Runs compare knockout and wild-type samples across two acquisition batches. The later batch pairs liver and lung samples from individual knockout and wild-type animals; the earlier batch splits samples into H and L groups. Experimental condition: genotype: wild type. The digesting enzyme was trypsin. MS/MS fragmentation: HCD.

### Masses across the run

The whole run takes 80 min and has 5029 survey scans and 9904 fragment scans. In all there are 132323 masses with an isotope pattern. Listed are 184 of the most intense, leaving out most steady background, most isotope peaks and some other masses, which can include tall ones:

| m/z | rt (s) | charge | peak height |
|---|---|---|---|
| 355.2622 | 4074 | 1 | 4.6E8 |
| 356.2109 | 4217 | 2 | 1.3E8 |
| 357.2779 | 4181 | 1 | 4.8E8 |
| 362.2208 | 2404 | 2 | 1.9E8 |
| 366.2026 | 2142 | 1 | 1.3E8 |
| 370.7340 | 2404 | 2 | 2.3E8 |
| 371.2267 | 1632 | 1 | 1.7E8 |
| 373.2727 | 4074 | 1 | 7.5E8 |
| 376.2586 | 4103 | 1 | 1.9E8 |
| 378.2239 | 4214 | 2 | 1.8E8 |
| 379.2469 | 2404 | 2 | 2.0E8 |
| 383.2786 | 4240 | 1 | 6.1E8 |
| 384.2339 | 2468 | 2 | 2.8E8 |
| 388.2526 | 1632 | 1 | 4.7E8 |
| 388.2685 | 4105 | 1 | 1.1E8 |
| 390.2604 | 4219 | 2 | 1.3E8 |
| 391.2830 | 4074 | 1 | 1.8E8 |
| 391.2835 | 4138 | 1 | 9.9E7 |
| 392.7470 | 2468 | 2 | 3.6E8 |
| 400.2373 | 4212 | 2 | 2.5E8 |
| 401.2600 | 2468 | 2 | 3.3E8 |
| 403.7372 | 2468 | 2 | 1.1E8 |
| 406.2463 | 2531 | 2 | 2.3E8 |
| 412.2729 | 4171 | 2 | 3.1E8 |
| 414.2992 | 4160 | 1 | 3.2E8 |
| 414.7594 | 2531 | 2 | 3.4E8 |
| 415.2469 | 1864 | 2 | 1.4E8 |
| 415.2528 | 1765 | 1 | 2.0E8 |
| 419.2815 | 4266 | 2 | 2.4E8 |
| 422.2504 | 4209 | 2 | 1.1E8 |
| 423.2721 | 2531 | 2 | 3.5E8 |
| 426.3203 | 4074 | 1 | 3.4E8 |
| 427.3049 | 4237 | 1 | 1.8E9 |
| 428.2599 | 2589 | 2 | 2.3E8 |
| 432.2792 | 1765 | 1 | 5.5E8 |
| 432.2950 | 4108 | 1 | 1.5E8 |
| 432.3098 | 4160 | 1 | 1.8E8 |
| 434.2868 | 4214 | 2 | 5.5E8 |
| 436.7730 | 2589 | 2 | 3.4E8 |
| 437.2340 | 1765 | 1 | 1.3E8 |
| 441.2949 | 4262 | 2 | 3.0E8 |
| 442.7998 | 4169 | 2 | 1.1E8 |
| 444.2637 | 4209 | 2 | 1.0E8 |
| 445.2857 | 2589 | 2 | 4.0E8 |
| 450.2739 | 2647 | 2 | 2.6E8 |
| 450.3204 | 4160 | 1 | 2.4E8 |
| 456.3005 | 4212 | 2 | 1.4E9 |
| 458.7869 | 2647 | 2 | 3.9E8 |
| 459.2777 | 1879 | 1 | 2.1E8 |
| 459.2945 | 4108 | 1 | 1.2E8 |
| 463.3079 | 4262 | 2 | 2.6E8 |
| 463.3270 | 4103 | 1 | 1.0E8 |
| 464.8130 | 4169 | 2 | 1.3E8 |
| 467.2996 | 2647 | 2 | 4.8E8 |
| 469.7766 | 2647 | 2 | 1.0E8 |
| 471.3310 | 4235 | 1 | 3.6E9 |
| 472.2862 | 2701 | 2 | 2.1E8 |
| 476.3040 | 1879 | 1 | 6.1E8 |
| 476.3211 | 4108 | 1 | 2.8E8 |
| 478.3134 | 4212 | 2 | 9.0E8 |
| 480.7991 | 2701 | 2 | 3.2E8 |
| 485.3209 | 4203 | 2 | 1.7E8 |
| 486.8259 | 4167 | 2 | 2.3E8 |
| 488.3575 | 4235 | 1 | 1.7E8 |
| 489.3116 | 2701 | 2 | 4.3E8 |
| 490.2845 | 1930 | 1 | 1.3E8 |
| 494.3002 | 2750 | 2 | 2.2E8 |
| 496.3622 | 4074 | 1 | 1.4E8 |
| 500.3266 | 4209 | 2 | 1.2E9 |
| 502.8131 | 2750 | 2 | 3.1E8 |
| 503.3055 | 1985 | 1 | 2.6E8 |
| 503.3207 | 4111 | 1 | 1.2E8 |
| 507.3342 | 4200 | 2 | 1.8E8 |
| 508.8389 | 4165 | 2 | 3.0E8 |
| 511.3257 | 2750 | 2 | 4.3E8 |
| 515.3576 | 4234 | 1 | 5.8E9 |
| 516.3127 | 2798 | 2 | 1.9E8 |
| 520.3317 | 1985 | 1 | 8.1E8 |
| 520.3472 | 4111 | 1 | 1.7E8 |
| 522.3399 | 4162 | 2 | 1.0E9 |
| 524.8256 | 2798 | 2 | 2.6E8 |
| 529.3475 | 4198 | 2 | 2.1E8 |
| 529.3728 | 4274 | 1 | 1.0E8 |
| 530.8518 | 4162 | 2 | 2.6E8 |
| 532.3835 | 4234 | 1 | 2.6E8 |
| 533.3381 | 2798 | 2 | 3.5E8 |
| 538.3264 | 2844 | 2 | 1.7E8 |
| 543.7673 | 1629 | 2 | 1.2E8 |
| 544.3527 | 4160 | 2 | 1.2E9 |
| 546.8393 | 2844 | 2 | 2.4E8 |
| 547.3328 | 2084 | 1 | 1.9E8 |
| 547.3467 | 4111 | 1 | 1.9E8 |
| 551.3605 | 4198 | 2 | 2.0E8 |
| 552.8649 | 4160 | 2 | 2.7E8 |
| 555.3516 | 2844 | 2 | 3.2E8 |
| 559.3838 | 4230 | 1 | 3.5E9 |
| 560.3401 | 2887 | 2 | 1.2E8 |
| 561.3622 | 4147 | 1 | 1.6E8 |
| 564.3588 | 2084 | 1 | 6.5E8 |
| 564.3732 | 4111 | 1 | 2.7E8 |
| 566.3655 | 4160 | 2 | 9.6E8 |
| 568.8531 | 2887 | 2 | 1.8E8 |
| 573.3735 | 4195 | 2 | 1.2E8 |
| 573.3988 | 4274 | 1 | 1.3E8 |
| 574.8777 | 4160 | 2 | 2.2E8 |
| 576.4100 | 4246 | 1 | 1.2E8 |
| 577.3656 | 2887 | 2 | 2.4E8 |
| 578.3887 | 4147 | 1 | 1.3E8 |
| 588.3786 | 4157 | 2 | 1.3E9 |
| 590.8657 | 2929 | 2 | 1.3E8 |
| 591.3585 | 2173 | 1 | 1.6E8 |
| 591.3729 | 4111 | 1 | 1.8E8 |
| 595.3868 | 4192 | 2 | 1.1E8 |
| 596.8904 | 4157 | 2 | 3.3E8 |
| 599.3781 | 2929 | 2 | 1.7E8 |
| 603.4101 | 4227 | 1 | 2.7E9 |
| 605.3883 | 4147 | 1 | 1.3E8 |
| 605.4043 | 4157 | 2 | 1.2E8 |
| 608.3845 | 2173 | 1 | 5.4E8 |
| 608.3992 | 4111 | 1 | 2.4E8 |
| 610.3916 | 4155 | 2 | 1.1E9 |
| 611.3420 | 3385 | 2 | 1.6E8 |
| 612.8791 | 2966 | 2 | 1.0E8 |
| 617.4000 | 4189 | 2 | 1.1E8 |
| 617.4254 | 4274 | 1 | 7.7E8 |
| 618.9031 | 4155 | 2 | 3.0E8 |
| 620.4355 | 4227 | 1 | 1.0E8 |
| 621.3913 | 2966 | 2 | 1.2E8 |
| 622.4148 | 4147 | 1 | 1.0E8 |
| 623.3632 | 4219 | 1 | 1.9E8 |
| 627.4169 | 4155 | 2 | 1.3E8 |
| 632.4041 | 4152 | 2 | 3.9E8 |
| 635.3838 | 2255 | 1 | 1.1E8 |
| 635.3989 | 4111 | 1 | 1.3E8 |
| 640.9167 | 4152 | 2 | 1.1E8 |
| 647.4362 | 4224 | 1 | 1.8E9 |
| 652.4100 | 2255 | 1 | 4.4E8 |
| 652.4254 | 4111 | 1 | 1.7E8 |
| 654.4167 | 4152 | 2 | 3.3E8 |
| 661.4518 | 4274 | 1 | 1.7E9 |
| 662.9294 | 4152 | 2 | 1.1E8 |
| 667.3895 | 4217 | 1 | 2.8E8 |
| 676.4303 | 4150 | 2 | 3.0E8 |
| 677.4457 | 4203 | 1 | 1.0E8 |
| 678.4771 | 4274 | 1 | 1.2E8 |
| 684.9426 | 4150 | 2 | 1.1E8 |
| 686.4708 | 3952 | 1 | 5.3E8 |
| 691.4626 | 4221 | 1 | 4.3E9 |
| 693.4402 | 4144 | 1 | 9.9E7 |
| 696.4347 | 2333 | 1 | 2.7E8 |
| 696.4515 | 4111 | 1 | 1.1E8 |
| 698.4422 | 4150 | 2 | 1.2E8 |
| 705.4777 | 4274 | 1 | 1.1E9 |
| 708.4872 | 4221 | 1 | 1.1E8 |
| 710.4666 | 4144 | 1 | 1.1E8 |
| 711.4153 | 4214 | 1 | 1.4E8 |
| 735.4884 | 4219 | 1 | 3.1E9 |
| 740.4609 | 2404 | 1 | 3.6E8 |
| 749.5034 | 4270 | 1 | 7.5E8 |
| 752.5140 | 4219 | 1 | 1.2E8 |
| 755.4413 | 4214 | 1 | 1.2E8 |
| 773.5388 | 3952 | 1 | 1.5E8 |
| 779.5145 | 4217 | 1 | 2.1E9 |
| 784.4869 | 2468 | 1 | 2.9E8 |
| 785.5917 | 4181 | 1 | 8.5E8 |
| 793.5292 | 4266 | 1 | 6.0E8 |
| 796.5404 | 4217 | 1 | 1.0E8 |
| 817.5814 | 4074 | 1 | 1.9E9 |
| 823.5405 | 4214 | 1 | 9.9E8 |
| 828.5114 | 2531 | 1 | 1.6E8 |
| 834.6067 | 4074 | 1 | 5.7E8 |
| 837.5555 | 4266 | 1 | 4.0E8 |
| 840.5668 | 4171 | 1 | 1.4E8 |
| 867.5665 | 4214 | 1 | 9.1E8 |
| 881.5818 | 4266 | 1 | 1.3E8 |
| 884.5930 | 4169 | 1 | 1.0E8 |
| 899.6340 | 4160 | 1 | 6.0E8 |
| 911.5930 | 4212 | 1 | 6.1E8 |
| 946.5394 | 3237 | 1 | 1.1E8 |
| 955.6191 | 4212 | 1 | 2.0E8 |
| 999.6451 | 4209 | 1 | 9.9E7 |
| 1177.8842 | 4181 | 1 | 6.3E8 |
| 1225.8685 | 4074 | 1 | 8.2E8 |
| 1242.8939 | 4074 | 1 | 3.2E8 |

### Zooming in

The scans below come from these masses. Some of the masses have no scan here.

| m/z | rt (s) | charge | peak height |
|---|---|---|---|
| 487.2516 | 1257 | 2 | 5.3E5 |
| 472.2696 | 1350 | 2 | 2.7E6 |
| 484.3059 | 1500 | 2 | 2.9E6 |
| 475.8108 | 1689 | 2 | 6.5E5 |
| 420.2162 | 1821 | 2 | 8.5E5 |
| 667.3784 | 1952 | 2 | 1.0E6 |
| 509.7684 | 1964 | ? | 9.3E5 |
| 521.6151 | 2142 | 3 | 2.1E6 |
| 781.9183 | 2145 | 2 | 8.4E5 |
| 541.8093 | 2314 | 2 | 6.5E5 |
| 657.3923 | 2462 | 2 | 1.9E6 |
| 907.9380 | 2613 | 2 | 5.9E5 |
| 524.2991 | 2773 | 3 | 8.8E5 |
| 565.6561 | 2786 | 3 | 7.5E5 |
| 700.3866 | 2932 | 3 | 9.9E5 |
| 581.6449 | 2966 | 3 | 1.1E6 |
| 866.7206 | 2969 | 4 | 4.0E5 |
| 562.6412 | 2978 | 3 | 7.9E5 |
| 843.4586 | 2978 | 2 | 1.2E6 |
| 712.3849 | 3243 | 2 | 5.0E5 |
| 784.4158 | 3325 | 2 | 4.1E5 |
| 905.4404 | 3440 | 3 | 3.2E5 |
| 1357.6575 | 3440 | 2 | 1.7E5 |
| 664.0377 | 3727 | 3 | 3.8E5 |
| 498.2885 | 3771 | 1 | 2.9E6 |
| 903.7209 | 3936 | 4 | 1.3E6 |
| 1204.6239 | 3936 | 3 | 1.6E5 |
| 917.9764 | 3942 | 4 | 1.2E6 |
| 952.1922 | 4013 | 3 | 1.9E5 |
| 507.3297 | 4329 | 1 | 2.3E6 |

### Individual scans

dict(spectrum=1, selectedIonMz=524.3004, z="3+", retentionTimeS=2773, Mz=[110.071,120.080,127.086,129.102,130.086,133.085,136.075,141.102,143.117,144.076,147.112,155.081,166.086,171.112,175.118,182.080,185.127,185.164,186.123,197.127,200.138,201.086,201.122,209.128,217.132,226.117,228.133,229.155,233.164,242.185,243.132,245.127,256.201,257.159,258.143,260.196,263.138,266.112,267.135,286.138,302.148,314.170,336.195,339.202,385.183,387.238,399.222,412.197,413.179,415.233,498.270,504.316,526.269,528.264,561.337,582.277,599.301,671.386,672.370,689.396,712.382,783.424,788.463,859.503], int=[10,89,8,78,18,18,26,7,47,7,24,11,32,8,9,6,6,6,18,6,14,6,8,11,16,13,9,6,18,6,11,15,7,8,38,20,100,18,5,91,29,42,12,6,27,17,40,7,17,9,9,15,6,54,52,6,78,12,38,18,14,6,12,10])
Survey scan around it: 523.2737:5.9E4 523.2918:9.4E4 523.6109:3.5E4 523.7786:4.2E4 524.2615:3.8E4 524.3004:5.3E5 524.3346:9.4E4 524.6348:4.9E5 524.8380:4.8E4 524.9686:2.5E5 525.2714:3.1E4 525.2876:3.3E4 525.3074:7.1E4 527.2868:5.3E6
Fragment annotation: y1 = 147.112; y2 = 260.196; y4 = 504.316; y5 = 561.337; y6 = 689.396; y7 = 788.463; y8 = 859.503; b2 = 286.138; b3 = 399.222; b4 = 528.264; b5 = 599.301; b6 = 712.382; b7 = 783.424; y1-17 = 130.086; y2-18 = 242.185; y6-17 = 672.370; a1 = 129.102; a2 = 258.143; int(GP-28) = 127.086; int(AV-28) = 143.117; int(GP) = 155.081; int(AV) = 171.112; int(AI) = 185.127; int(VQ-28) = 200.138; int(EA) = 201.086; int(PF-28) = 217.132; int(VQ) = 228.133; int(EI) = 243.132; int(PF) = 245.127; int(GPF) = 302.148; int(IEA) = 314.170; int(GPFI) = 415.233; Imm-F = 120.080
Peptide call: (cam)-VEIEAIAVQGPFIK (75%); or something unlisted (25%)

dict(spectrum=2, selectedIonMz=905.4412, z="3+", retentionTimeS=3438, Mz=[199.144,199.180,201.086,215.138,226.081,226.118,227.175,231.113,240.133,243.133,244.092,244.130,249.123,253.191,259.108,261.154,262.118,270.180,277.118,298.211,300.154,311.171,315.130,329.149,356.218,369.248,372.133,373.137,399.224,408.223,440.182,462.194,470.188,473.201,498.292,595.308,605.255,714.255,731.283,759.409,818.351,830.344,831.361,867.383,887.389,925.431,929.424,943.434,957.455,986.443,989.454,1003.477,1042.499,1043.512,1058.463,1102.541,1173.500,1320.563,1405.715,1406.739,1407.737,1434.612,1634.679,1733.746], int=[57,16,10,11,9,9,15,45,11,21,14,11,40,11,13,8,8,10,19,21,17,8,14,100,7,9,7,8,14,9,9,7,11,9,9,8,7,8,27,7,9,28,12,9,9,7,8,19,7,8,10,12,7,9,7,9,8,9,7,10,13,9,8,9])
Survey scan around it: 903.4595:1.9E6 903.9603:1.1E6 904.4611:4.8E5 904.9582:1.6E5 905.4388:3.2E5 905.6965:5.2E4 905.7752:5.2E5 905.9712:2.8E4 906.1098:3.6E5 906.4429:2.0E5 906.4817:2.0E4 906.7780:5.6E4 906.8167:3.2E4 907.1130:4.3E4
Fragment annotation: y2 = 329.149; b2 = 199.144; b3 = 298.211; b4 = 369.248; b5 = 498.292; b7 = 759.409; b9 = 989.454; b10 = 1102.541; y3-18 = 440.182; b6-17 = 595.308; int(VVA) = 270.180; int(VAE) = 300.154; int(AEN) = 315.130; int(LIE) = 356.218; int(NEE) = 373.137; int(VVAE) = 399.224; int(AENF) = 462.194
Peptide call: VVVAENFDDIVNEEDKDVLIEFY (90%)

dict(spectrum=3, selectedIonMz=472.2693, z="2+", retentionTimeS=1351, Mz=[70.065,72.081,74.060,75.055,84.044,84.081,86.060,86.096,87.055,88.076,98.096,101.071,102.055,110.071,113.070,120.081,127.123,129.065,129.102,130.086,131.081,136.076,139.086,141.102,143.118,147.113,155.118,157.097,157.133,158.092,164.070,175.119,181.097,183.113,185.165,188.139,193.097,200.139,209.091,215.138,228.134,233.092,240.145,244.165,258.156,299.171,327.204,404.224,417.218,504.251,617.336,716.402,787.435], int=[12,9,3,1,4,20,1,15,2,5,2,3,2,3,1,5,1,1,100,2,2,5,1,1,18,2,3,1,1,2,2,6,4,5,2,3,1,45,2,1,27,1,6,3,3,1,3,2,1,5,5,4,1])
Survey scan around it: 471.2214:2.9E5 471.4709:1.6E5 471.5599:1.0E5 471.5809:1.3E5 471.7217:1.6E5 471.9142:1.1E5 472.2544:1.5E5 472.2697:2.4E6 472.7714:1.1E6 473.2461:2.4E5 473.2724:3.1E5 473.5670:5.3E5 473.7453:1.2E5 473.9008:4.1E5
Fragment annotation: y1 = 175.119; y3 = 417.218; y4 = 504.251; y5 = 617.336; y6 = 716.402; y7 = 787.435; b1 = 157.097; b2 = 228.134; b3 = 327.204; y1-17 = 158.092; a1 = 129.102; a2 = 200.139; Imm-V = 72.081; Imm-Q-17 = 84.044; Imm-L/I = 86.096; Imm-N = 87.055; Imm-Q = 101.071
Peptide call: (cam)-VAVLSQNR (90%)

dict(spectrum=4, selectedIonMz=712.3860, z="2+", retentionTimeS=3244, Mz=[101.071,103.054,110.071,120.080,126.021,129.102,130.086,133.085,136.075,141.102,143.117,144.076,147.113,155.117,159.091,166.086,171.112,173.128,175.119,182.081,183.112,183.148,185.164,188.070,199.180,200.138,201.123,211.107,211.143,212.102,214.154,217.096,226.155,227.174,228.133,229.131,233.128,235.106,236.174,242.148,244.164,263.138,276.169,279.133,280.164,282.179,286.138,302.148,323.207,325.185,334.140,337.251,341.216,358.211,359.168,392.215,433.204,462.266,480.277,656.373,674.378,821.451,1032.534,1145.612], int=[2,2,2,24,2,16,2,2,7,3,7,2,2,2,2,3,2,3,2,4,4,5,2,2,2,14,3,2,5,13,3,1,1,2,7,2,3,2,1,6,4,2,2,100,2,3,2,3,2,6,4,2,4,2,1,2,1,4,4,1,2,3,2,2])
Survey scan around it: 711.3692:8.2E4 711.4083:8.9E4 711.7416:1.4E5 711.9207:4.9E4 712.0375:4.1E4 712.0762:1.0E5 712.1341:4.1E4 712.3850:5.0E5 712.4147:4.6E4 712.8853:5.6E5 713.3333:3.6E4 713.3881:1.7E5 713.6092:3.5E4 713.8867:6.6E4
Fragment annotation: y1 = 182.081; y2 = 279.133; y3 = 392.215; b2 = 276.169; b6 = 674.378; b7 = 821.451; b6-18 = 656.373; int(LG-28) = 143.117; int(LG) = 171.112; int(LP-28) = 183.148; int(NL-28) = 200.138; int(LP) = 211.143; int(PN) = 212.102; int(NL) = 228.133; int(GLD) = 286.138; int(PNL) = 325.185; int(FPN) = 359.168; int(GLDF) = 433.204; Imm-F = 120.080; Imm-Y = 136.075
Peptide call: FKLGLDFPNLPY (99%)

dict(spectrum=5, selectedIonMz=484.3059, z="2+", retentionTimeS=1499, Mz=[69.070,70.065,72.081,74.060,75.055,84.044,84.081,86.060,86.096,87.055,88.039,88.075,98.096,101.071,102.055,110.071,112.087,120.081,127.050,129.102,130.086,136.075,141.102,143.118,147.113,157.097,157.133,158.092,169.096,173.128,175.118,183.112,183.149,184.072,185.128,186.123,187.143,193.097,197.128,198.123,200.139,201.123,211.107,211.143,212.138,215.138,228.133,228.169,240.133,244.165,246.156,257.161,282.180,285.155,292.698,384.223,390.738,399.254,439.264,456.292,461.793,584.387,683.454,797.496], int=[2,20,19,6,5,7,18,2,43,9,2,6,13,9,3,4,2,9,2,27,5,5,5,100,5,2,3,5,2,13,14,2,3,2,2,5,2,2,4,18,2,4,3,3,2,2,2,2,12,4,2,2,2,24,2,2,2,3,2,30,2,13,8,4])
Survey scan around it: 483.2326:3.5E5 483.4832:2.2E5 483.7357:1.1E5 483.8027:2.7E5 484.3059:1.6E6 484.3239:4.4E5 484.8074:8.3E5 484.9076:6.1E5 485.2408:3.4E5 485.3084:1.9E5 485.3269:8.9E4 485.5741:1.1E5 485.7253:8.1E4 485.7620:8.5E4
Fragment annotation: y1 = 175.118; y2 = 246.156; y4 = 456.292; y5 = 584.387; y5^2 = 292.698; y6 = 683.454; y7 = 797.496; y7^2 = 399.254; b2 = 285.155; b3 = 384.223; y1-17 = 158.092; y4-17 = 439.264; y7-17^2 = 390.738; a1 = 143.118; a2 = 257.161; int(LA-28) = 157.133; int(PL-28) = 183.149; int(LA) = 185.128; int(PL) = 211.143; int(VK) = 228.169; int(PLA) = 282.180; Imm-P = 70.065; Imm-V = 72.081; Imm-K-17 = 84.081; Imm-L/I = 86.096; Imm-N = 87.055; Imm-R-17 = 112.087
Peptide call: (cam)-LNVKPLAR (85%); or something unlisted (15%)

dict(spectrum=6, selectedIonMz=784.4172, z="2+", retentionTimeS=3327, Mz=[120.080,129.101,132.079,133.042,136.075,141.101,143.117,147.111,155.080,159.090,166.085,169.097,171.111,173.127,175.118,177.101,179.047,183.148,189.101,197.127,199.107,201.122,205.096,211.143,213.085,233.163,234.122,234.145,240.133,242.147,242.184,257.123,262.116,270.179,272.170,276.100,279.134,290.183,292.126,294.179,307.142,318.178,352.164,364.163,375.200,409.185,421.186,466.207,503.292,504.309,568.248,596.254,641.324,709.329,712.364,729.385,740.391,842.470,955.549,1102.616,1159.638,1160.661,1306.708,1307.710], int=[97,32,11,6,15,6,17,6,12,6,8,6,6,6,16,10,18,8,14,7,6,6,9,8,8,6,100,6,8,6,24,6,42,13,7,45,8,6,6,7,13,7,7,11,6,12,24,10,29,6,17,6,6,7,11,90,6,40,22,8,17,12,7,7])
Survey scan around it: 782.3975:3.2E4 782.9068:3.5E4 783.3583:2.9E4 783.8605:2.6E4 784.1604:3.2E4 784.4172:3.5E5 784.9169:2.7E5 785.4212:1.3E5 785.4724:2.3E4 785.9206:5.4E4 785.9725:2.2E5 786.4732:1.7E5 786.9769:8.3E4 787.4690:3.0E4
Fragment annotation: y1 = 175.118; y4 = 503.292; y6 = 729.385; y7 = 842.470; y8 = 955.549; y9 = 1102.616; y10 = 1159.638; y11 = 1306.708; b2 = 262.116; b3 = 409.185; b4 = 466.207; y6-17 = 712.364; a2 = 234.122; int(FG-28) = 177.101; int(LP-28) = 183.148; int(FG) = 205.096; int(LP) = 211.143; int(QI) = 242.147; int(GFL) = 318.178; int(FFG) = 352.164; Imm-F = 120.080; y11 M+1 = 1307.710
Peptide call: (cam)-GFFGFLLPESQIR (65%); or something unlisted (35%)

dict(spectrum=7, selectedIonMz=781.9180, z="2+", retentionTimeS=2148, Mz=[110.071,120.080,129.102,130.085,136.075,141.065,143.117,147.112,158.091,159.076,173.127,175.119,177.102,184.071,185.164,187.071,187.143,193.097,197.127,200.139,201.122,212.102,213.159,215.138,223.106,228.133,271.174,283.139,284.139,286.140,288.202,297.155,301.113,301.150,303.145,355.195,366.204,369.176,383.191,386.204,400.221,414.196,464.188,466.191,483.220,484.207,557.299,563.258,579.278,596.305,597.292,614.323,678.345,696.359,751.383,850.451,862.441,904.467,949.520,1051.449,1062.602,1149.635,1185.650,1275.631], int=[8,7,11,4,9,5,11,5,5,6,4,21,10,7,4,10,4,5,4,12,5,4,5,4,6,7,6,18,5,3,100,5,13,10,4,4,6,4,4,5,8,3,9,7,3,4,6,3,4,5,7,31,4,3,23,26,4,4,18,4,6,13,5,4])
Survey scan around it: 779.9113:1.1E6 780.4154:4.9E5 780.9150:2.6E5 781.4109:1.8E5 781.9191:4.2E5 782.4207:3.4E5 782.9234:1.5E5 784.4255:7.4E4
Fragment annotation: y1 = 175.119; y2 = 288.202; y5 = 557.299; y7 = 751.383; y8 = 850.451; y10 = 1062.602; y11 = 1149.635; b2 = 187.071; b3 = 301.113; b4 = 414.196; b13 = 1275.631; y1-17 = 158.091; y2-17 = 271.174; y3-17 = 386.204; b5-18 = 483.220; b5-17 = 484.207; b6-18 = 596.305; b6-17 = 597.292; b7-17 = 696.359; a2 = 159.076; int(LS-28) = 173.127; int(LV-28) = 185.164; int(NL-28) = 200.139; int(LS) = 201.122; int(GPG) = 212.102; int(LV) = 213.159; int(NL) = 228.133; int(GDI) = 286.140; int(PGDI) = 383.191; Imm-H = 110.071
Peptide call: GENLSLVVHGPGDIR (99%)

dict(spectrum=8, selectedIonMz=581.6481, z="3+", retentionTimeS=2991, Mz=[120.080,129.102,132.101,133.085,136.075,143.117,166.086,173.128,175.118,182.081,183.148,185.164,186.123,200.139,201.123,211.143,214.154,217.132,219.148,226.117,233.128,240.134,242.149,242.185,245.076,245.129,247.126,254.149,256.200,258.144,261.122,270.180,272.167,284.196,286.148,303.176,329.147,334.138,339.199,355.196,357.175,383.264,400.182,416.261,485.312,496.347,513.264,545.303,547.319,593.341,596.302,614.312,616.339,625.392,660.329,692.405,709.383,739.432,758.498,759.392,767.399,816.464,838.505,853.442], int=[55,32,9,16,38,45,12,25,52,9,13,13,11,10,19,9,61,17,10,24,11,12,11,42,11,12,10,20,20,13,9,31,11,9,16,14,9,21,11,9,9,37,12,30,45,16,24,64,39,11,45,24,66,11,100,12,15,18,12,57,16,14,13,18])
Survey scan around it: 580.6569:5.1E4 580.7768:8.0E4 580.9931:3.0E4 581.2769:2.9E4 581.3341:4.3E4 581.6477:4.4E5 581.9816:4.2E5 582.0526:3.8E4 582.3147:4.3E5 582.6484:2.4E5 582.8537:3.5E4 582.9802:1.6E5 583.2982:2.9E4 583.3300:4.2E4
Fragment annotation: y1 = 175.118; y2 = 303.176; y3 = 416.261; y4 = 545.303; y5 = 660.329; y6 = 759.392; b4 = 400.182; b5 = 513.264; b6 = 614.312; y2-17 = 286.148; b6-18 = 596.302; b7-18 = 709.383; b9-18 = 853.442; int(LGS-18) = 240.134; int(LGS) = 258.144
Peptide call: (cam)-SPTGLTLGSLVDEIQR (70%); or something unlisted (30%)

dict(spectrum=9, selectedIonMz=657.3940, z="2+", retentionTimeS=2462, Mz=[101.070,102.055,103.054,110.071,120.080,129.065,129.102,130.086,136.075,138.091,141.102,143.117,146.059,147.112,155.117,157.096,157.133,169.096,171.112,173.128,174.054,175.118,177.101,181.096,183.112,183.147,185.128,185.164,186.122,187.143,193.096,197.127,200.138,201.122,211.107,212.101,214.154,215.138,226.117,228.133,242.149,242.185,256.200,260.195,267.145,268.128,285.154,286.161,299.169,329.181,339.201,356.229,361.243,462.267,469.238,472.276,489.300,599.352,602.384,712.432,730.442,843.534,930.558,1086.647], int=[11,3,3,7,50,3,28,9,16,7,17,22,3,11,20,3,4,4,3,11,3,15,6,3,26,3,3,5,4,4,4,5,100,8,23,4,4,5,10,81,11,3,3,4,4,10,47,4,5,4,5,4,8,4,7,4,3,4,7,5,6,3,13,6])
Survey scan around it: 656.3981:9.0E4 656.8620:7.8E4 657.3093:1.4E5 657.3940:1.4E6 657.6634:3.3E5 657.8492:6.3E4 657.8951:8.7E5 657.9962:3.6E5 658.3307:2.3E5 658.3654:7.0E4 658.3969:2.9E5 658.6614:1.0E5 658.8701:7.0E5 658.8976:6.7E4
Fragment annotation: y1 = 147.112; y2 = 260.195; y3 = 361.243; y4 = 489.300; y5 = 602.384; y6 = 730.442; y7 = 843.534; y8 = 930.558; y10 = 1086.647; b2 = 228.133; b3 = 285.154; y1-18 = 129.102; y1-17 = 130.086; y2-18 = 242.185; y4-17 = 472.276; y6-18 = 712.432; b2-17 = 211.107; b3-18 = 267.145; b3-17 = 268.128; a2 = 200.138; int(LG-28) = 143.117; int(GV) = 157.096; int(LG) = 171.112; int(SI-28) = 173.128; int(SI-18) = 183.112; int(TL-28) = 187.143; int(TL-18) = 197.127; int(SI) = 201.122; int(IQ-28) = 214.154; int(TL) = 215.138; int(IQ) = 242.149; int(SIQ) = 329.181; Imm-Q = 101.070
Peptide call: NLGVSIQLQTLK (99%)

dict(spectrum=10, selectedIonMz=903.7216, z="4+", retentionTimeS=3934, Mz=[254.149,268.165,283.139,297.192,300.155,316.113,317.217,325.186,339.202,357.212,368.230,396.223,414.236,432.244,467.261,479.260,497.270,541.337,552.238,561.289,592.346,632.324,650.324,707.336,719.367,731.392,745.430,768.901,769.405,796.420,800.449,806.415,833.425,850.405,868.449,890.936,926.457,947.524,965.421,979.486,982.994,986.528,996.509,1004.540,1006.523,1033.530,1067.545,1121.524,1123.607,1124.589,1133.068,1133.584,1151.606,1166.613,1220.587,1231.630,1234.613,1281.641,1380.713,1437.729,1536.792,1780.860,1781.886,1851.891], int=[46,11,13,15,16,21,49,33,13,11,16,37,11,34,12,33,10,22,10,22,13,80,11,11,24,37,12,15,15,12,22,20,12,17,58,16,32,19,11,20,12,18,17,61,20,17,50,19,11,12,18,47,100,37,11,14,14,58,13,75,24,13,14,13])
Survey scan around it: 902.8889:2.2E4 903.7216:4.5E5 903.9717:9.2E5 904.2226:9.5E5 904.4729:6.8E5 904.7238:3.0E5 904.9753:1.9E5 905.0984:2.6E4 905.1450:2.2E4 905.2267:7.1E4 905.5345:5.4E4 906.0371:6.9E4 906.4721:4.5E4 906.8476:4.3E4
Fragment annotation: y3 = 317.217; y4 = 432.244; y5 = 561.289; y6 = 632.324; y7 = 731.392; y8 = 868.449; y9 = 996.509; y10 = 1067.545; y11 = 1166.613; y12 = 1281.641; y13 = 1380.713; y14 = 1437.729; y14^2 = 719.367; y15 = 1536.792; y15^2 = 768.901; y16^2 = 833.425; y17 = 1780.860; y17^2 = 890.936; y18 = 1851.891; y18^2 = 926.457; y19^2 = 982.994; y20^2 = 1033.530; y23^2 = 1133.068; b3 = 357.212; b5 = 541.337; b8 = 800.449; b9 = 947.524; b10 = 1004.540; b11 = 1151.606; y4-18 = 414.236; y9-17 = 979.486; b3-18 = 339.202; b10-18 = 986.528; b12-17 = 1231.630; a11 = 1123.607; int(PVG) = 254.149; int(LDA) = 300.155; int(ADE) = 316.113; int(PVGA) = 325.186; int(PVGAA) = 396.223; int(PVGAAT) = 497.270; y15^2 M+1 = 769.405
Peptide call: KLDALTTGFGFPVGAATLADEVGVDVAQHVAEDLGK (99%)

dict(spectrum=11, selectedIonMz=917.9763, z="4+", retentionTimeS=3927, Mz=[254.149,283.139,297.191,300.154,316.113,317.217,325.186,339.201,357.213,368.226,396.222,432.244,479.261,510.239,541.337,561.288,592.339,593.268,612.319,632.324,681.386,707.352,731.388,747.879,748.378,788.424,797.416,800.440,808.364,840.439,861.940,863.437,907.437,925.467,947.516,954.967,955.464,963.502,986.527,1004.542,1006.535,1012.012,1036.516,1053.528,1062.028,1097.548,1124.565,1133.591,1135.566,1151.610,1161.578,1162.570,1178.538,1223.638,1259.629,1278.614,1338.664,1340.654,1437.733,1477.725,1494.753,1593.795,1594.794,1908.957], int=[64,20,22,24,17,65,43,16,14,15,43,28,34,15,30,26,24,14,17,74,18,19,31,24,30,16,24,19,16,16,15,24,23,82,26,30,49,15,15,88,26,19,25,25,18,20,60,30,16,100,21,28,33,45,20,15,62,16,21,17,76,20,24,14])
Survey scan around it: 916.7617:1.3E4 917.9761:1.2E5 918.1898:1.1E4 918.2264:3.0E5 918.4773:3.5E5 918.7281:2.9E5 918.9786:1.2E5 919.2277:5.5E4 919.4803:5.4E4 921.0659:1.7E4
Relative to scan 10, the neutral mass is about 57.02 Da heavier. Shared peaks include scan 10's b9, b10, b11, y3, y4, y5, y6 and y7. Moved by the same mass: that scan's y8 to 925.467, y9 to 1053.528, y10 to 1124.565, y11 to 1223.638, y12 to 1338.664.
Fragment annotation: y3 = 317.217; y4 = 432.244; y5 = 561.288; y6 = 632.324; y7 = 731.388; y8 = 925.467; y9 = 1053.528; y10 = 1124.565; y11 = 1223.638; y11^2 = 612.319; y12 = 1338.664; y13 = 1437.733; y14 = 1494.753; y14^2 = 747.879; y15^2 = 797.416; y16^2 = 861.940; y18^2 = 954.967; y20^2 = 1062.028; y21^2 = 1097.548; y23^2 = 1161.578; y25^2 = 1259.629; b3 = 357.213; b5 = 541.337; b8 = 800.440; b9 = 947.516; b10 = 1004.542; b11 = 1151.610; y9-17 = 1036.516; y14-17 = 1477.725; b3-18 = 339.201; b10-18 = 986.527; b11-18 = 1133.591; int(PVG) = 254.149; int(LDA) = 300.154; int(ADE) = 316.113; int(PVGA) = 325.186; int(PVGAA) = 396.222; y14^2 M+1 = 748.378; y18^2 M+1 = 955.464
Peptide call: KLDALTTGFGFPVGAATLADEVGVDVAQH(cam)VAEDLGK (75%); or something unlisted (25%)

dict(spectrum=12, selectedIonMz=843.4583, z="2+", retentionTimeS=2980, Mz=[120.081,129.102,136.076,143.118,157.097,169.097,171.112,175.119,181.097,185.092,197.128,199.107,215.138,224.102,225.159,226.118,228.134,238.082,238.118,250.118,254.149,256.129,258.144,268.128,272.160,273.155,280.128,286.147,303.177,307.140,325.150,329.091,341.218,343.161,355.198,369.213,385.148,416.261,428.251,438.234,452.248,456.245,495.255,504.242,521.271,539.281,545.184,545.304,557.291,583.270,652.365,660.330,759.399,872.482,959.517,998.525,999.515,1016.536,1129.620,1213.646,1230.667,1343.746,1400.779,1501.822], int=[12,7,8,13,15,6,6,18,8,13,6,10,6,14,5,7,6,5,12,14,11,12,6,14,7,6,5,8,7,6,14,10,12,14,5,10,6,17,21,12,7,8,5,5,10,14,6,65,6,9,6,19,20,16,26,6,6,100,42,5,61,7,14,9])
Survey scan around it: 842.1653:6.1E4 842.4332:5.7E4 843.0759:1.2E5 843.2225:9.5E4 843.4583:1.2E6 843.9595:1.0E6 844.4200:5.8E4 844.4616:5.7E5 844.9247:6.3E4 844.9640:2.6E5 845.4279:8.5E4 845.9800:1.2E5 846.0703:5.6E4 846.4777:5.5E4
Fragment annotation: y1 = 175.119; y2 = 303.177; y3 = 416.261; y4 = 545.304; y5 = 660.330; y6 = 759.399; y7 = 872.482; y8 = 959.517; y9 = 1016.536; y10 = 1129.620; y11 = 1230.667; y12 = 1343.746; y13 = 1400.779; y14 = 1501.822; b2 = 185.092; b4 = 343.161; b5 = 456.245; b6 = 557.291; y9-18 = 998.525; y9-17 = 999.515; y11-17 = 1213.646; b3-18 = 268.128; b4-18 = 325.150; b5-18 = 438.234; b6-18 = 539.281; b7-18 = 652.365; a2 = 157.097; a3 = 258.144; a5 = 428.251; int(GL-28) = 143.118; int(GL) = 171.112; int(PT-18) = 181.097; int(LT-18) = 197.128; int(PT) = 199.107; int(LT) = 215.138; int(PTG-18) = 238.118; int(TGL-18) = 254.149; int(PTG) = 256.129; int(TGL) = 272.160; int(PTGL) = 369.213
Peptide call: SPTGLTLGSLVDEIQR (99%)

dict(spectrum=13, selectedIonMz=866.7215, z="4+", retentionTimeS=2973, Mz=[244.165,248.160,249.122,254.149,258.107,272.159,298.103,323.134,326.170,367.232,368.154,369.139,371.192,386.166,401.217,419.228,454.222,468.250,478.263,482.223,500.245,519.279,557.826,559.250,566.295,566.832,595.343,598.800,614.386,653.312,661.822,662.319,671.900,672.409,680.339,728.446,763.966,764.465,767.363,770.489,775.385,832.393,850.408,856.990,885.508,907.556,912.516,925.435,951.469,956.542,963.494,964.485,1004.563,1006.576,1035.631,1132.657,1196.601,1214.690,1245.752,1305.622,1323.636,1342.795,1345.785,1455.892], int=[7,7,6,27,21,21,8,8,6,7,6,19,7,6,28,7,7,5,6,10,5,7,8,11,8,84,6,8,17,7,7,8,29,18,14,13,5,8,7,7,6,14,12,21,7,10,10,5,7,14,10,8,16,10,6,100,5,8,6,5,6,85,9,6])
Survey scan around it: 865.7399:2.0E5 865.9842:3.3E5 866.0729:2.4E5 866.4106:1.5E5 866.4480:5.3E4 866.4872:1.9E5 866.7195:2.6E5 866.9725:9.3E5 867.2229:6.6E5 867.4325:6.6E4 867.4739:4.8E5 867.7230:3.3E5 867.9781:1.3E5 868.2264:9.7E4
Fragment annotation: y2 = 248.160; y6 = 614.386; y7 = 770.489; y8 = 907.556; y11 = 1132.657; y11^2 = 566.832; y12 = 1245.752; y13 = 1342.795; y13^2 = 671.900; y14 = 1455.892; y14^2 = 728.446; y15^2 = 763.966; y17^2 = 856.990; y19^2 = 956.542; b2 = 272.159; b3 = 419.228; b4 = 566.295; b5 = 680.339; b6 = 767.363; b10 = 1196.601; y11-18^2 = 557.826; y18-17^2 = 912.516; b2-18 = 254.149; b3-18 = 401.217; b5-18 = 662.319; b7-18 = 850.408; b8-18 = 963.494; b8-17 = 964.485; b12-17 = 1323.636; a2 = 244.165; int(TF) = 249.122; int(GEA) = 258.107; int(PGLV) = 367.232; int(GEAL) = 371.192; int(AQGE) = 386.166; int(PGAHR) = 519.279; y15^2 M+1 = 764.465
Peptide call: (cam)-LTFFNSTLNTSGLVAQGEALPIPGAHRPGLVTK (75%); or something unlisted (25%)

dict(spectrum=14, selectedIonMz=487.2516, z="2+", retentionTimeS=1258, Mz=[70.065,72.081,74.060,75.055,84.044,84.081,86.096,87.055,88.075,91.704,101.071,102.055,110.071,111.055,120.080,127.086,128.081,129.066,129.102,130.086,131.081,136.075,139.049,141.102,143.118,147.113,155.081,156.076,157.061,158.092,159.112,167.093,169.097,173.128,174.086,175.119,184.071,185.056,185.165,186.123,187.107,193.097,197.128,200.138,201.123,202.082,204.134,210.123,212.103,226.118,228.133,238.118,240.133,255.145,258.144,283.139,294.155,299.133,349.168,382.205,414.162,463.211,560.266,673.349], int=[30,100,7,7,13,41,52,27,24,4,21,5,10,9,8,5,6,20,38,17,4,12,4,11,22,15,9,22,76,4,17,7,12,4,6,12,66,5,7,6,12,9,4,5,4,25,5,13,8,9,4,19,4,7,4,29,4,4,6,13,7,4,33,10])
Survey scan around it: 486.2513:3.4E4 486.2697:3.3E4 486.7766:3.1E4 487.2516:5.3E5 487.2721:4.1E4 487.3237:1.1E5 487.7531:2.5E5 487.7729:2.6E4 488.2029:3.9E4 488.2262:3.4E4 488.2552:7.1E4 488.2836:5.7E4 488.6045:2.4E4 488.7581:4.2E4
Fragment annotation: y1 = 147.113; y3 = 349.168; y4 = 463.211; y5 = 560.266; y6 = 673.349; b2 = 202.082; y1-18 = 129.102; y1-17 = 130.086; b2-18 = 184.071; b3-18 = 283.139; a1 = 87.055; a2 = 174.086; int(SV-28) = 159.112; int(SV-18) = 169.097; int(SV) = 187.107; int(PN) = 212.103; int(PNS) = 299.133; int(PNSD) = 414.162; Imm-P = 70.065; Imm-V = 72.081; Imm-K-17 = 84.081; Imm-L/I = 86.096
Peptide call: (cam)-GSVLPNSDK (70%); or something unlisted (30%)

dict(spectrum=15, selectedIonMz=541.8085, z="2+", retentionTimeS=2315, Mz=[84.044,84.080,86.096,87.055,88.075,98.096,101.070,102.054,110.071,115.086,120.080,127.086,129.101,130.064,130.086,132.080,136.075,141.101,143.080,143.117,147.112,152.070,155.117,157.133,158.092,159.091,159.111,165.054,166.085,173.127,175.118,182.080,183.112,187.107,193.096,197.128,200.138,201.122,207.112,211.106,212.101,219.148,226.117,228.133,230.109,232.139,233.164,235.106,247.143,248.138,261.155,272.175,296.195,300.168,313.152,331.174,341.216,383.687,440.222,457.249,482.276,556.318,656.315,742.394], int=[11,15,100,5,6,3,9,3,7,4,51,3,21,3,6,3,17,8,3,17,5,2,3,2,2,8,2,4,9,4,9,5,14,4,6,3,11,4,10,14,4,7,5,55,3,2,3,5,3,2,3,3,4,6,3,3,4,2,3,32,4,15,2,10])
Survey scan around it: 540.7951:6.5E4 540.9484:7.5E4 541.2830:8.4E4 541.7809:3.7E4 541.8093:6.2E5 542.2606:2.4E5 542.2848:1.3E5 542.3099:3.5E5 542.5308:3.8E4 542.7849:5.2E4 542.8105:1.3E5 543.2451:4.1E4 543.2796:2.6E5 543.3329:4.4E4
Fragment annotation: y1 = 175.118; y2 = 232.139; y4 = 457.249; y5 = 556.318; y6 = 742.394; b2 = 228.133; b3 = 341.216; y1-17 = 158.092; y4-17 = 440.222; b2-17 = 211.106; a2 = 200.138; int(VP) = 197.128; int(PQ) = 226.117; int(IW-28) = 272.175; int(IW) = 300.168; Imm-Q-17 = 84.044; Imm-L/I = 86.096; Imm-N = 87.055; Imm-Q = 101.070; Imm-W = 159.091
Peptide call: LNIWVPQGR (99%)

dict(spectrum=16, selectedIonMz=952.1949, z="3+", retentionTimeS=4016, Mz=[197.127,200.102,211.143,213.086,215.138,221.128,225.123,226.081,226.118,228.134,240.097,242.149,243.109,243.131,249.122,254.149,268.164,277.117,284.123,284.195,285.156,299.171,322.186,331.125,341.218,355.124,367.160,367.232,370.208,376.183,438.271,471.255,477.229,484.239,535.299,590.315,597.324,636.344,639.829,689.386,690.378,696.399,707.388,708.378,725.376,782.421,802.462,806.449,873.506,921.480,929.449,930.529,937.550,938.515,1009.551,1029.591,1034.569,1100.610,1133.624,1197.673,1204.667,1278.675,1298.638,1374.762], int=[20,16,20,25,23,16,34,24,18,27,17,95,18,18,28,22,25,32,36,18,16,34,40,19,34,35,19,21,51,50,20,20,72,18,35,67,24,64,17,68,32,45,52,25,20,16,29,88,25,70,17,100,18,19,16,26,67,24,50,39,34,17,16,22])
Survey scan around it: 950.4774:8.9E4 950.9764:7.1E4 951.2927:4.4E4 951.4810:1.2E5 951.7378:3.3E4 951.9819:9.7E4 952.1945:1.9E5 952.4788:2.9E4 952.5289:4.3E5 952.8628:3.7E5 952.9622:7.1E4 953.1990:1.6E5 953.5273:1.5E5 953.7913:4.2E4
Fragment annotation: y2 = 322.186; y4 = 535.299; y5 = 636.344; y6 = 707.388; y7 = 806.449; y8 = 921.480; y9 = 1034.569; y10 = 1133.624; y11 = 1204.667; y13 = 1374.762; b2 = 242.149; b7 = 725.376; b9 = 937.550; y6-18 = 689.386; b2-17 = 225.123; int(AAG) = 200.102; int(PGE) = 284.123; int(LAV) = 284.195; int(GLAV) = 341.218; int(PGETV) = 484.239; int(PGETVL) = 597.324
Peptide call: IQPGETVLVTAAAGATGLAVIDVATNVFR (90%)

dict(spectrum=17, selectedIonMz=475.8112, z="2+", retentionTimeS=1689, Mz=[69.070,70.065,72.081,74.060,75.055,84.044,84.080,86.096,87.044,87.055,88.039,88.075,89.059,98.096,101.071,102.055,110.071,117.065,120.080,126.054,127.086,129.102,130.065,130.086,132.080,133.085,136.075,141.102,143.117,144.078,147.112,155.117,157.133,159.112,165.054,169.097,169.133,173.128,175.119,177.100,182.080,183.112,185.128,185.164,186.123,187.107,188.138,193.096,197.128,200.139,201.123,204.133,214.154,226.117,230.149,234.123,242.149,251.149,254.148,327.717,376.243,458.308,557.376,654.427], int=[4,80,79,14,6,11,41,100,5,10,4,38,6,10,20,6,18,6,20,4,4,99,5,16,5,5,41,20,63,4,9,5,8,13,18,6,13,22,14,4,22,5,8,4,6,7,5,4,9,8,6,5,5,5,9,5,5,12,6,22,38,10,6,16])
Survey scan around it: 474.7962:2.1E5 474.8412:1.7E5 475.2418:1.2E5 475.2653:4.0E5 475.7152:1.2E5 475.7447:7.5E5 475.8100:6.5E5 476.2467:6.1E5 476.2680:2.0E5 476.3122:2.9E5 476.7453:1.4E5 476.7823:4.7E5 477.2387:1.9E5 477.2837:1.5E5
Fragment annotation: y1 = 175.119; y4 = 458.308; y5 = 557.376; y6 = 654.427; y6^2 = 327.717; y7^2 = 376.243; b2 = 200.139; b2-17 = 183.112; int(PVG) = 254.148; Imm-P = 70.065; Imm-V = 72.081; Imm-K-17 = 84.080; Imm-L/I = 86.096
Peptide call: AKPPVGLLR (75%); or something unlisted (25%)

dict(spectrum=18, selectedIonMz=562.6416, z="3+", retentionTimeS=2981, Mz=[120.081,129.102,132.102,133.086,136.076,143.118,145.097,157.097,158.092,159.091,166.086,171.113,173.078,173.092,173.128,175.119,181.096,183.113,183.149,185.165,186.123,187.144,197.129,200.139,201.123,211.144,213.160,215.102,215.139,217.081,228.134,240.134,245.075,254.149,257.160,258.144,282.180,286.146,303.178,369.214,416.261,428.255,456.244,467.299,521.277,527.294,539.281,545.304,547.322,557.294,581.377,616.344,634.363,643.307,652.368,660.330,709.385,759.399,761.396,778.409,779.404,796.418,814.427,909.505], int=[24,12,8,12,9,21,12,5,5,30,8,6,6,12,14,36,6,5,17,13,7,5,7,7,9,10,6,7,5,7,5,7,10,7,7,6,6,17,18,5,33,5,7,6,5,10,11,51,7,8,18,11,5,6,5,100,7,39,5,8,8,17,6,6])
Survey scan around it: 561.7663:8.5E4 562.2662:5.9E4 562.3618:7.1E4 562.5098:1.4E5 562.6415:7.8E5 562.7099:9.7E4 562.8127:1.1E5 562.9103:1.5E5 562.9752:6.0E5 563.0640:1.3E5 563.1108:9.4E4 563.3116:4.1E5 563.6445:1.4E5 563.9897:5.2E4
Same neutral mass as scan 12, at another charge and at about the same time. The peaks in common include that scan's b5, b6, y1, y2, y3, y4, y5 and y6.
Fragment annotation: y1 = 175.119; y2 = 303.178; y3 = 416.261; y4 = 545.304; y5 = 660.330; y6 = 759.399; b5 = 456.244; b6 = 557.294; b9 = 814.427; y1-17 = 158.092; y4-18 = 527.294; y5-17 = 643.307; b6-18 = 539.281; b7-18 = 652.368; b8-18 = 709.385; b9-18 = 796.418; b10-18 = 909.505; a2 = 157.097; a3 = 258.144; int(GL-28) = 143.118; int(GL) = 171.113; int(SL-28) = 173.128; int(SL-18) = 183.113; int(LV-28) = 185.165; int(LT-28) = 187.144; int(LT-18) = 197.129; int(SL) = 201.123; int(LV) = 213.160; int(VD) = 215.102; int(LT) = 215.139; int(DE-28) = 217.081; int(DE) = 245.075; int(PTGL) = 369.214
Peptide call: SPTGLTLGSLVDEIQR (99%)

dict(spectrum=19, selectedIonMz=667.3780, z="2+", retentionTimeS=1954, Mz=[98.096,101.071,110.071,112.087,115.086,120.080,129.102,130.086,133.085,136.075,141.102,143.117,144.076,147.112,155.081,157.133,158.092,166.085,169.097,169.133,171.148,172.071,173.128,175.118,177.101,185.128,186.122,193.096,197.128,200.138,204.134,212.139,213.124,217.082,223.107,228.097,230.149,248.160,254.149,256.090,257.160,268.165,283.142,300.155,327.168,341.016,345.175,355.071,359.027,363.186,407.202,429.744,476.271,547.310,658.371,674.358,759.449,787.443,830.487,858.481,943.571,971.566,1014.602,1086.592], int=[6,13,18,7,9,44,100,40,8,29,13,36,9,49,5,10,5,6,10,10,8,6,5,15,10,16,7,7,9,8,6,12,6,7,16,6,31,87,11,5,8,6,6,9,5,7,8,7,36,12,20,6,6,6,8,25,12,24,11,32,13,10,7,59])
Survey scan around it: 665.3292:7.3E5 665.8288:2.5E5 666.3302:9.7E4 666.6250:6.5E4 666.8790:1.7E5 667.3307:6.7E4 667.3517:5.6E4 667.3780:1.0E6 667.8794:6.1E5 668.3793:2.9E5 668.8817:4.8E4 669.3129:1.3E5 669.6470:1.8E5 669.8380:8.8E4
Fragment annotation: y1 = 147.112; y2 = 248.160; y3 = 363.186; y4 = 476.271; y5 = 547.310; b3 = 407.202; b6 = 674.358; b7 = 787.443; b8 = 858.481; b8^2 = 429.744; b9 = 971.566; b10 = 1086.592; y1-18 = 129.102; y1-17 = 130.086; y2-18 = 230.149; y3-18 = 345.175; a2 = 223.107; a7 = 759.449; a8 = 830.487; a9 = 943.571; prec-18^2 = 658.371; int(AI-28) = 157.133; int(PV-28) = 169.133; int(AI) = 185.128; int(PV) = 197.128; int(DT) = 217.082; int(PVA) = 268.165; int(ALD) = 300.155; Imm-R-17 = 112.087; Imm-Y = 136.075
Peptide call: SYRPVAIALDTK (99%)

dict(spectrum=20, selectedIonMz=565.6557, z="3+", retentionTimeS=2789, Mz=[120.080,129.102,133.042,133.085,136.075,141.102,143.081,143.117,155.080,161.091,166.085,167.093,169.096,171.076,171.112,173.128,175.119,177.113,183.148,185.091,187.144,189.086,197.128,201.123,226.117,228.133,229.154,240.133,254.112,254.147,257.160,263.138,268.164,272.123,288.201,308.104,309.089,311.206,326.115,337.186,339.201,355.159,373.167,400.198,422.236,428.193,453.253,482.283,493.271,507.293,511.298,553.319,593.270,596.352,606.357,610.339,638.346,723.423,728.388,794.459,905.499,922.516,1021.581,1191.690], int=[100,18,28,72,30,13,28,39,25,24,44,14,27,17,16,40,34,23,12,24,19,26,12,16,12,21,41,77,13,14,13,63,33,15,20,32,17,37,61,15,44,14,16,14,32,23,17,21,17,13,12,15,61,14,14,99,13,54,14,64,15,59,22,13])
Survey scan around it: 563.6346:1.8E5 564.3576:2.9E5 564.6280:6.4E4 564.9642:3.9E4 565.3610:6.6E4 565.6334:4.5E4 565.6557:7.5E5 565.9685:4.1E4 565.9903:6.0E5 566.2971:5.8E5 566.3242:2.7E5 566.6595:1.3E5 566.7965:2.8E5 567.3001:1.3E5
Fragment annotation: y1 = 175.119; y2 = 288.201; y3 = 482.283; y4 = 553.319; y5 = 610.339; y6 = 723.423; y7 = 794.459; y8 = 922.516; y9 = 1021.581; y9^2 = 511.298; y11 = 1191.690; y11^2 = 596.352; b2 = 189.086; y8-17 = 905.499; y8-17^2 = 453.253; b2-18 = 171.076; b3-18 = 272.123; b4-18 = 373.167; a2 = 161.091
Peptide call: STTTIGLVQALGAH(cam)LR (90%)

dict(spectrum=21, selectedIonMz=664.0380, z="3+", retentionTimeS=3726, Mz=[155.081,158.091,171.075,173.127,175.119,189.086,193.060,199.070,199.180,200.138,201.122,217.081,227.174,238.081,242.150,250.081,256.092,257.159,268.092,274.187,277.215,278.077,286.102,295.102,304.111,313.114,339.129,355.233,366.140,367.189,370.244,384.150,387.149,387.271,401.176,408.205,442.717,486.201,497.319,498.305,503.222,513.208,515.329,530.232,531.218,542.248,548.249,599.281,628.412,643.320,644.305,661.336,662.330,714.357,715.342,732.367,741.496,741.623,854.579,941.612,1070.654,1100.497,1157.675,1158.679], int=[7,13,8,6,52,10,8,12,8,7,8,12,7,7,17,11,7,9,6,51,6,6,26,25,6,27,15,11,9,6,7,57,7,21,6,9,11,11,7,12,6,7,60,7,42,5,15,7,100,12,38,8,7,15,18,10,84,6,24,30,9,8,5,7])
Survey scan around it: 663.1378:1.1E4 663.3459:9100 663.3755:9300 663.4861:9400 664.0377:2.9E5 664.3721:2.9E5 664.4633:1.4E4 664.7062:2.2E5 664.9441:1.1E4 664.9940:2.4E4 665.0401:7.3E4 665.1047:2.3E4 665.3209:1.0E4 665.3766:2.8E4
Fragment annotation: no assignments
Peptide call: no reliable match

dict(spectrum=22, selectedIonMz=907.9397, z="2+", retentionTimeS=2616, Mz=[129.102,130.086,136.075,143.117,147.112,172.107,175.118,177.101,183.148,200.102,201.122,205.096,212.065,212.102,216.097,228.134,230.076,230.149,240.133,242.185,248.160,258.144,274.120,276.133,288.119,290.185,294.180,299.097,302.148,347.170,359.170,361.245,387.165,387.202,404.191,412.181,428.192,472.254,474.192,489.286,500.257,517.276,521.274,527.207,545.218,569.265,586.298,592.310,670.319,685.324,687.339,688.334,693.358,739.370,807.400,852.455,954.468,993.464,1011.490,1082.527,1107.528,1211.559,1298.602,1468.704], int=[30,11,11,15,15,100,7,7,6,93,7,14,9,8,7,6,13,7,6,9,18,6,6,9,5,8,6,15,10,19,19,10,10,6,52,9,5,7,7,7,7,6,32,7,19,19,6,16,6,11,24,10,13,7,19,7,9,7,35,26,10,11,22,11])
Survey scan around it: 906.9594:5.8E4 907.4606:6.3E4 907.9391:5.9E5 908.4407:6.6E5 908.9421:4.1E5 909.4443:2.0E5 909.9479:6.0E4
Fragment annotation: y1 = 147.112; y2 = 248.160; y3 = 361.245; y4 = 521.274; y5 = 592.310; y6 = 693.358; y7 = 807.400; y8 = 954.468; y9 = 1011.490; y10 = 1082.527; y11 = 1211.559; y12 = 1298.602; y14 = 1468.704; b2 = 200.102; b3 = 347.170; b4 = 404.191; b5 = 517.276; y1-18 = 129.102; y1-17 = 130.086; y2-18 = 230.149; b6-18 = 586.298; a2 = 172.107; int(FG-28) = 177.101; int(LS) = 201.122; int(FG) = 205.096; int(NT) = 216.097; int(GLS-18) = 240.133; int(GLS) = 258.144; int(C(cam)L) = 274.120; int(AFG) = 276.133; int(SEA) = 288.119
Peptide call: (cam)-AAFGLSEAGFNTAC(cam)LTK (70%); or something unlisted (30%)

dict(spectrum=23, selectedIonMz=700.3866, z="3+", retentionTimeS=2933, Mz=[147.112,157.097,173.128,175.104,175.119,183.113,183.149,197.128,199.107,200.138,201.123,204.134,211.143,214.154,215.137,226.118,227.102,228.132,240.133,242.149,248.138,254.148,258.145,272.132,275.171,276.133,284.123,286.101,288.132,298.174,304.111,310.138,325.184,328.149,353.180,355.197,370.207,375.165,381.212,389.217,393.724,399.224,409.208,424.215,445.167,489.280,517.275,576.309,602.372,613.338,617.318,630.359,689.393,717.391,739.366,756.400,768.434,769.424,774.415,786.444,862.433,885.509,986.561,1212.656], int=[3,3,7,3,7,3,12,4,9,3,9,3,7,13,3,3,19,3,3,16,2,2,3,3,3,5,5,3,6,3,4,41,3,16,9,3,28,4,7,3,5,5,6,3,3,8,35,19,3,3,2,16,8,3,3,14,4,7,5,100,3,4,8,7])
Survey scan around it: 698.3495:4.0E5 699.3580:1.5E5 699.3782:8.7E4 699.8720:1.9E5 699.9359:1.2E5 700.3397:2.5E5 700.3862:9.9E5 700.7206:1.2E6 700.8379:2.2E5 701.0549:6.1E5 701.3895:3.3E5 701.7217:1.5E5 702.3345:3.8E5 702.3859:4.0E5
Fragment annotation: y1 = 175.119; y4 = 489.280; y5 = 576.309; y6 = 689.393; y7 = 786.444; y7^2 = 393.724; y8 = 885.509; y9 = 986.561; y11 = 1212.656; b2 = 242.149; b3 = 370.207; b4 = 517.275; b5 = 630.359; b6 = 717.391; b7 = 774.415; y2-17 = 272.132; y7-18 = 768.434; y7-17 = 769.424; b3-17 = 353.180; b5-17 = 613.338; b7-18 = 756.400; a2 = 214.154; int(LS-28) = 173.128; int(LS-18) = 183.113; int(IP-28) = 183.149; int(VP) = 197.128; int(PE-28) = 199.107; int(LS) = 201.123; int(IP) = 211.143; int(PE) = 227.102; int(LSG-18) = 240.133; int(QF-28) = 248.138; int(LSG) = 258.145; int(QF) = 276.133; int(TVP) = 298.174; int(PET-18) = 310.138; int(PET) = 328.149; int(SGIP) = 355.197; int(QFL) = 389.217; int(PLST) = 399.224
Peptide call: (cam)-IAQFLSGIPETVPLSTVNR (75%); or something unlisted (25%)

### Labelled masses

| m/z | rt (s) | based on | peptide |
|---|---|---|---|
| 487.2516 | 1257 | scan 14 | (cam)-GSVLPNSDK (uncertain) |
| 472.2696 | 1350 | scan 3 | (cam)-VAVLSQNR |
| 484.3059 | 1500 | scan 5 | (cam)-LNVKPLAR |
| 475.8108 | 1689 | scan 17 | AKPPVGLLR (uncertain) |
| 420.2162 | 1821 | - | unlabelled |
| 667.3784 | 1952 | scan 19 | SYRPVAIALDTK |
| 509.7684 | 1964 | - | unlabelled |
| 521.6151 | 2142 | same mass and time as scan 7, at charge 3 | GENLSLVVHGPGDIR |
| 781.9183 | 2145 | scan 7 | GENLSLVVHGPGDIR |
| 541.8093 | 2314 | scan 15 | LNIWVPQGR |
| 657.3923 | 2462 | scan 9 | NLGVSIQLQTLK |
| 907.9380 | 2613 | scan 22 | (cam)-AAFGLSEAGFNTAC(cam)LTK (uncertain) |
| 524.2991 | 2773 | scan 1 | (cam)-VEIEAIAVQGPFIK (uncertain) |
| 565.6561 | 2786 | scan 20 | STTTIGLVQALGAH(cam)LR |
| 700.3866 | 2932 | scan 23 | (cam)-IAQFLSGIPETVPLSTVNR (uncertain) |
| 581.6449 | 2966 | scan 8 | (cam)-SPTGLTLGSLVDEIQR (uncertain) |
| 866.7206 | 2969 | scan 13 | (cam)-LTFFNSTLNTSGLVAQGEALPIPGAHRPGLVTK (uncertain) |
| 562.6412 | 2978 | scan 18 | SPTGLTLGSLVDEIQR |
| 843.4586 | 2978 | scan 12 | SPTGLTLGSLVDEIQR |
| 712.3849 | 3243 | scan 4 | FKLGLDFPNLPY |
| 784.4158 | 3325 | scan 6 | (cam)-GFFGFLLPESQIR (uncertain) |
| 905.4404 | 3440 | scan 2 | VVVAENFDDIVNEEDKDVLIEFY |
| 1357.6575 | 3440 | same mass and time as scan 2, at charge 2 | VVVAENFDDIVNEEDKDVLIEFY |
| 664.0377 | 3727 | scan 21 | unlabelled |
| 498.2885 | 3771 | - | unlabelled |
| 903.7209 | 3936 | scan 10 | KLDALTTGFGFPVGAATLADEVGVDVAQHVAEDLGK |
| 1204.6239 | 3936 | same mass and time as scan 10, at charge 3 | KLDALTTGFGFPVGAATLADEVGVDVAQHVAEDLGK |
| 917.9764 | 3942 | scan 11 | KLDALTTGFGFPVGAATLADEVGVDVAQH(cam)VAEDLGK (uncertain) |
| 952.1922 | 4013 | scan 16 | IQPGETVLVTAAAGATGLAVIDVATNVFR |
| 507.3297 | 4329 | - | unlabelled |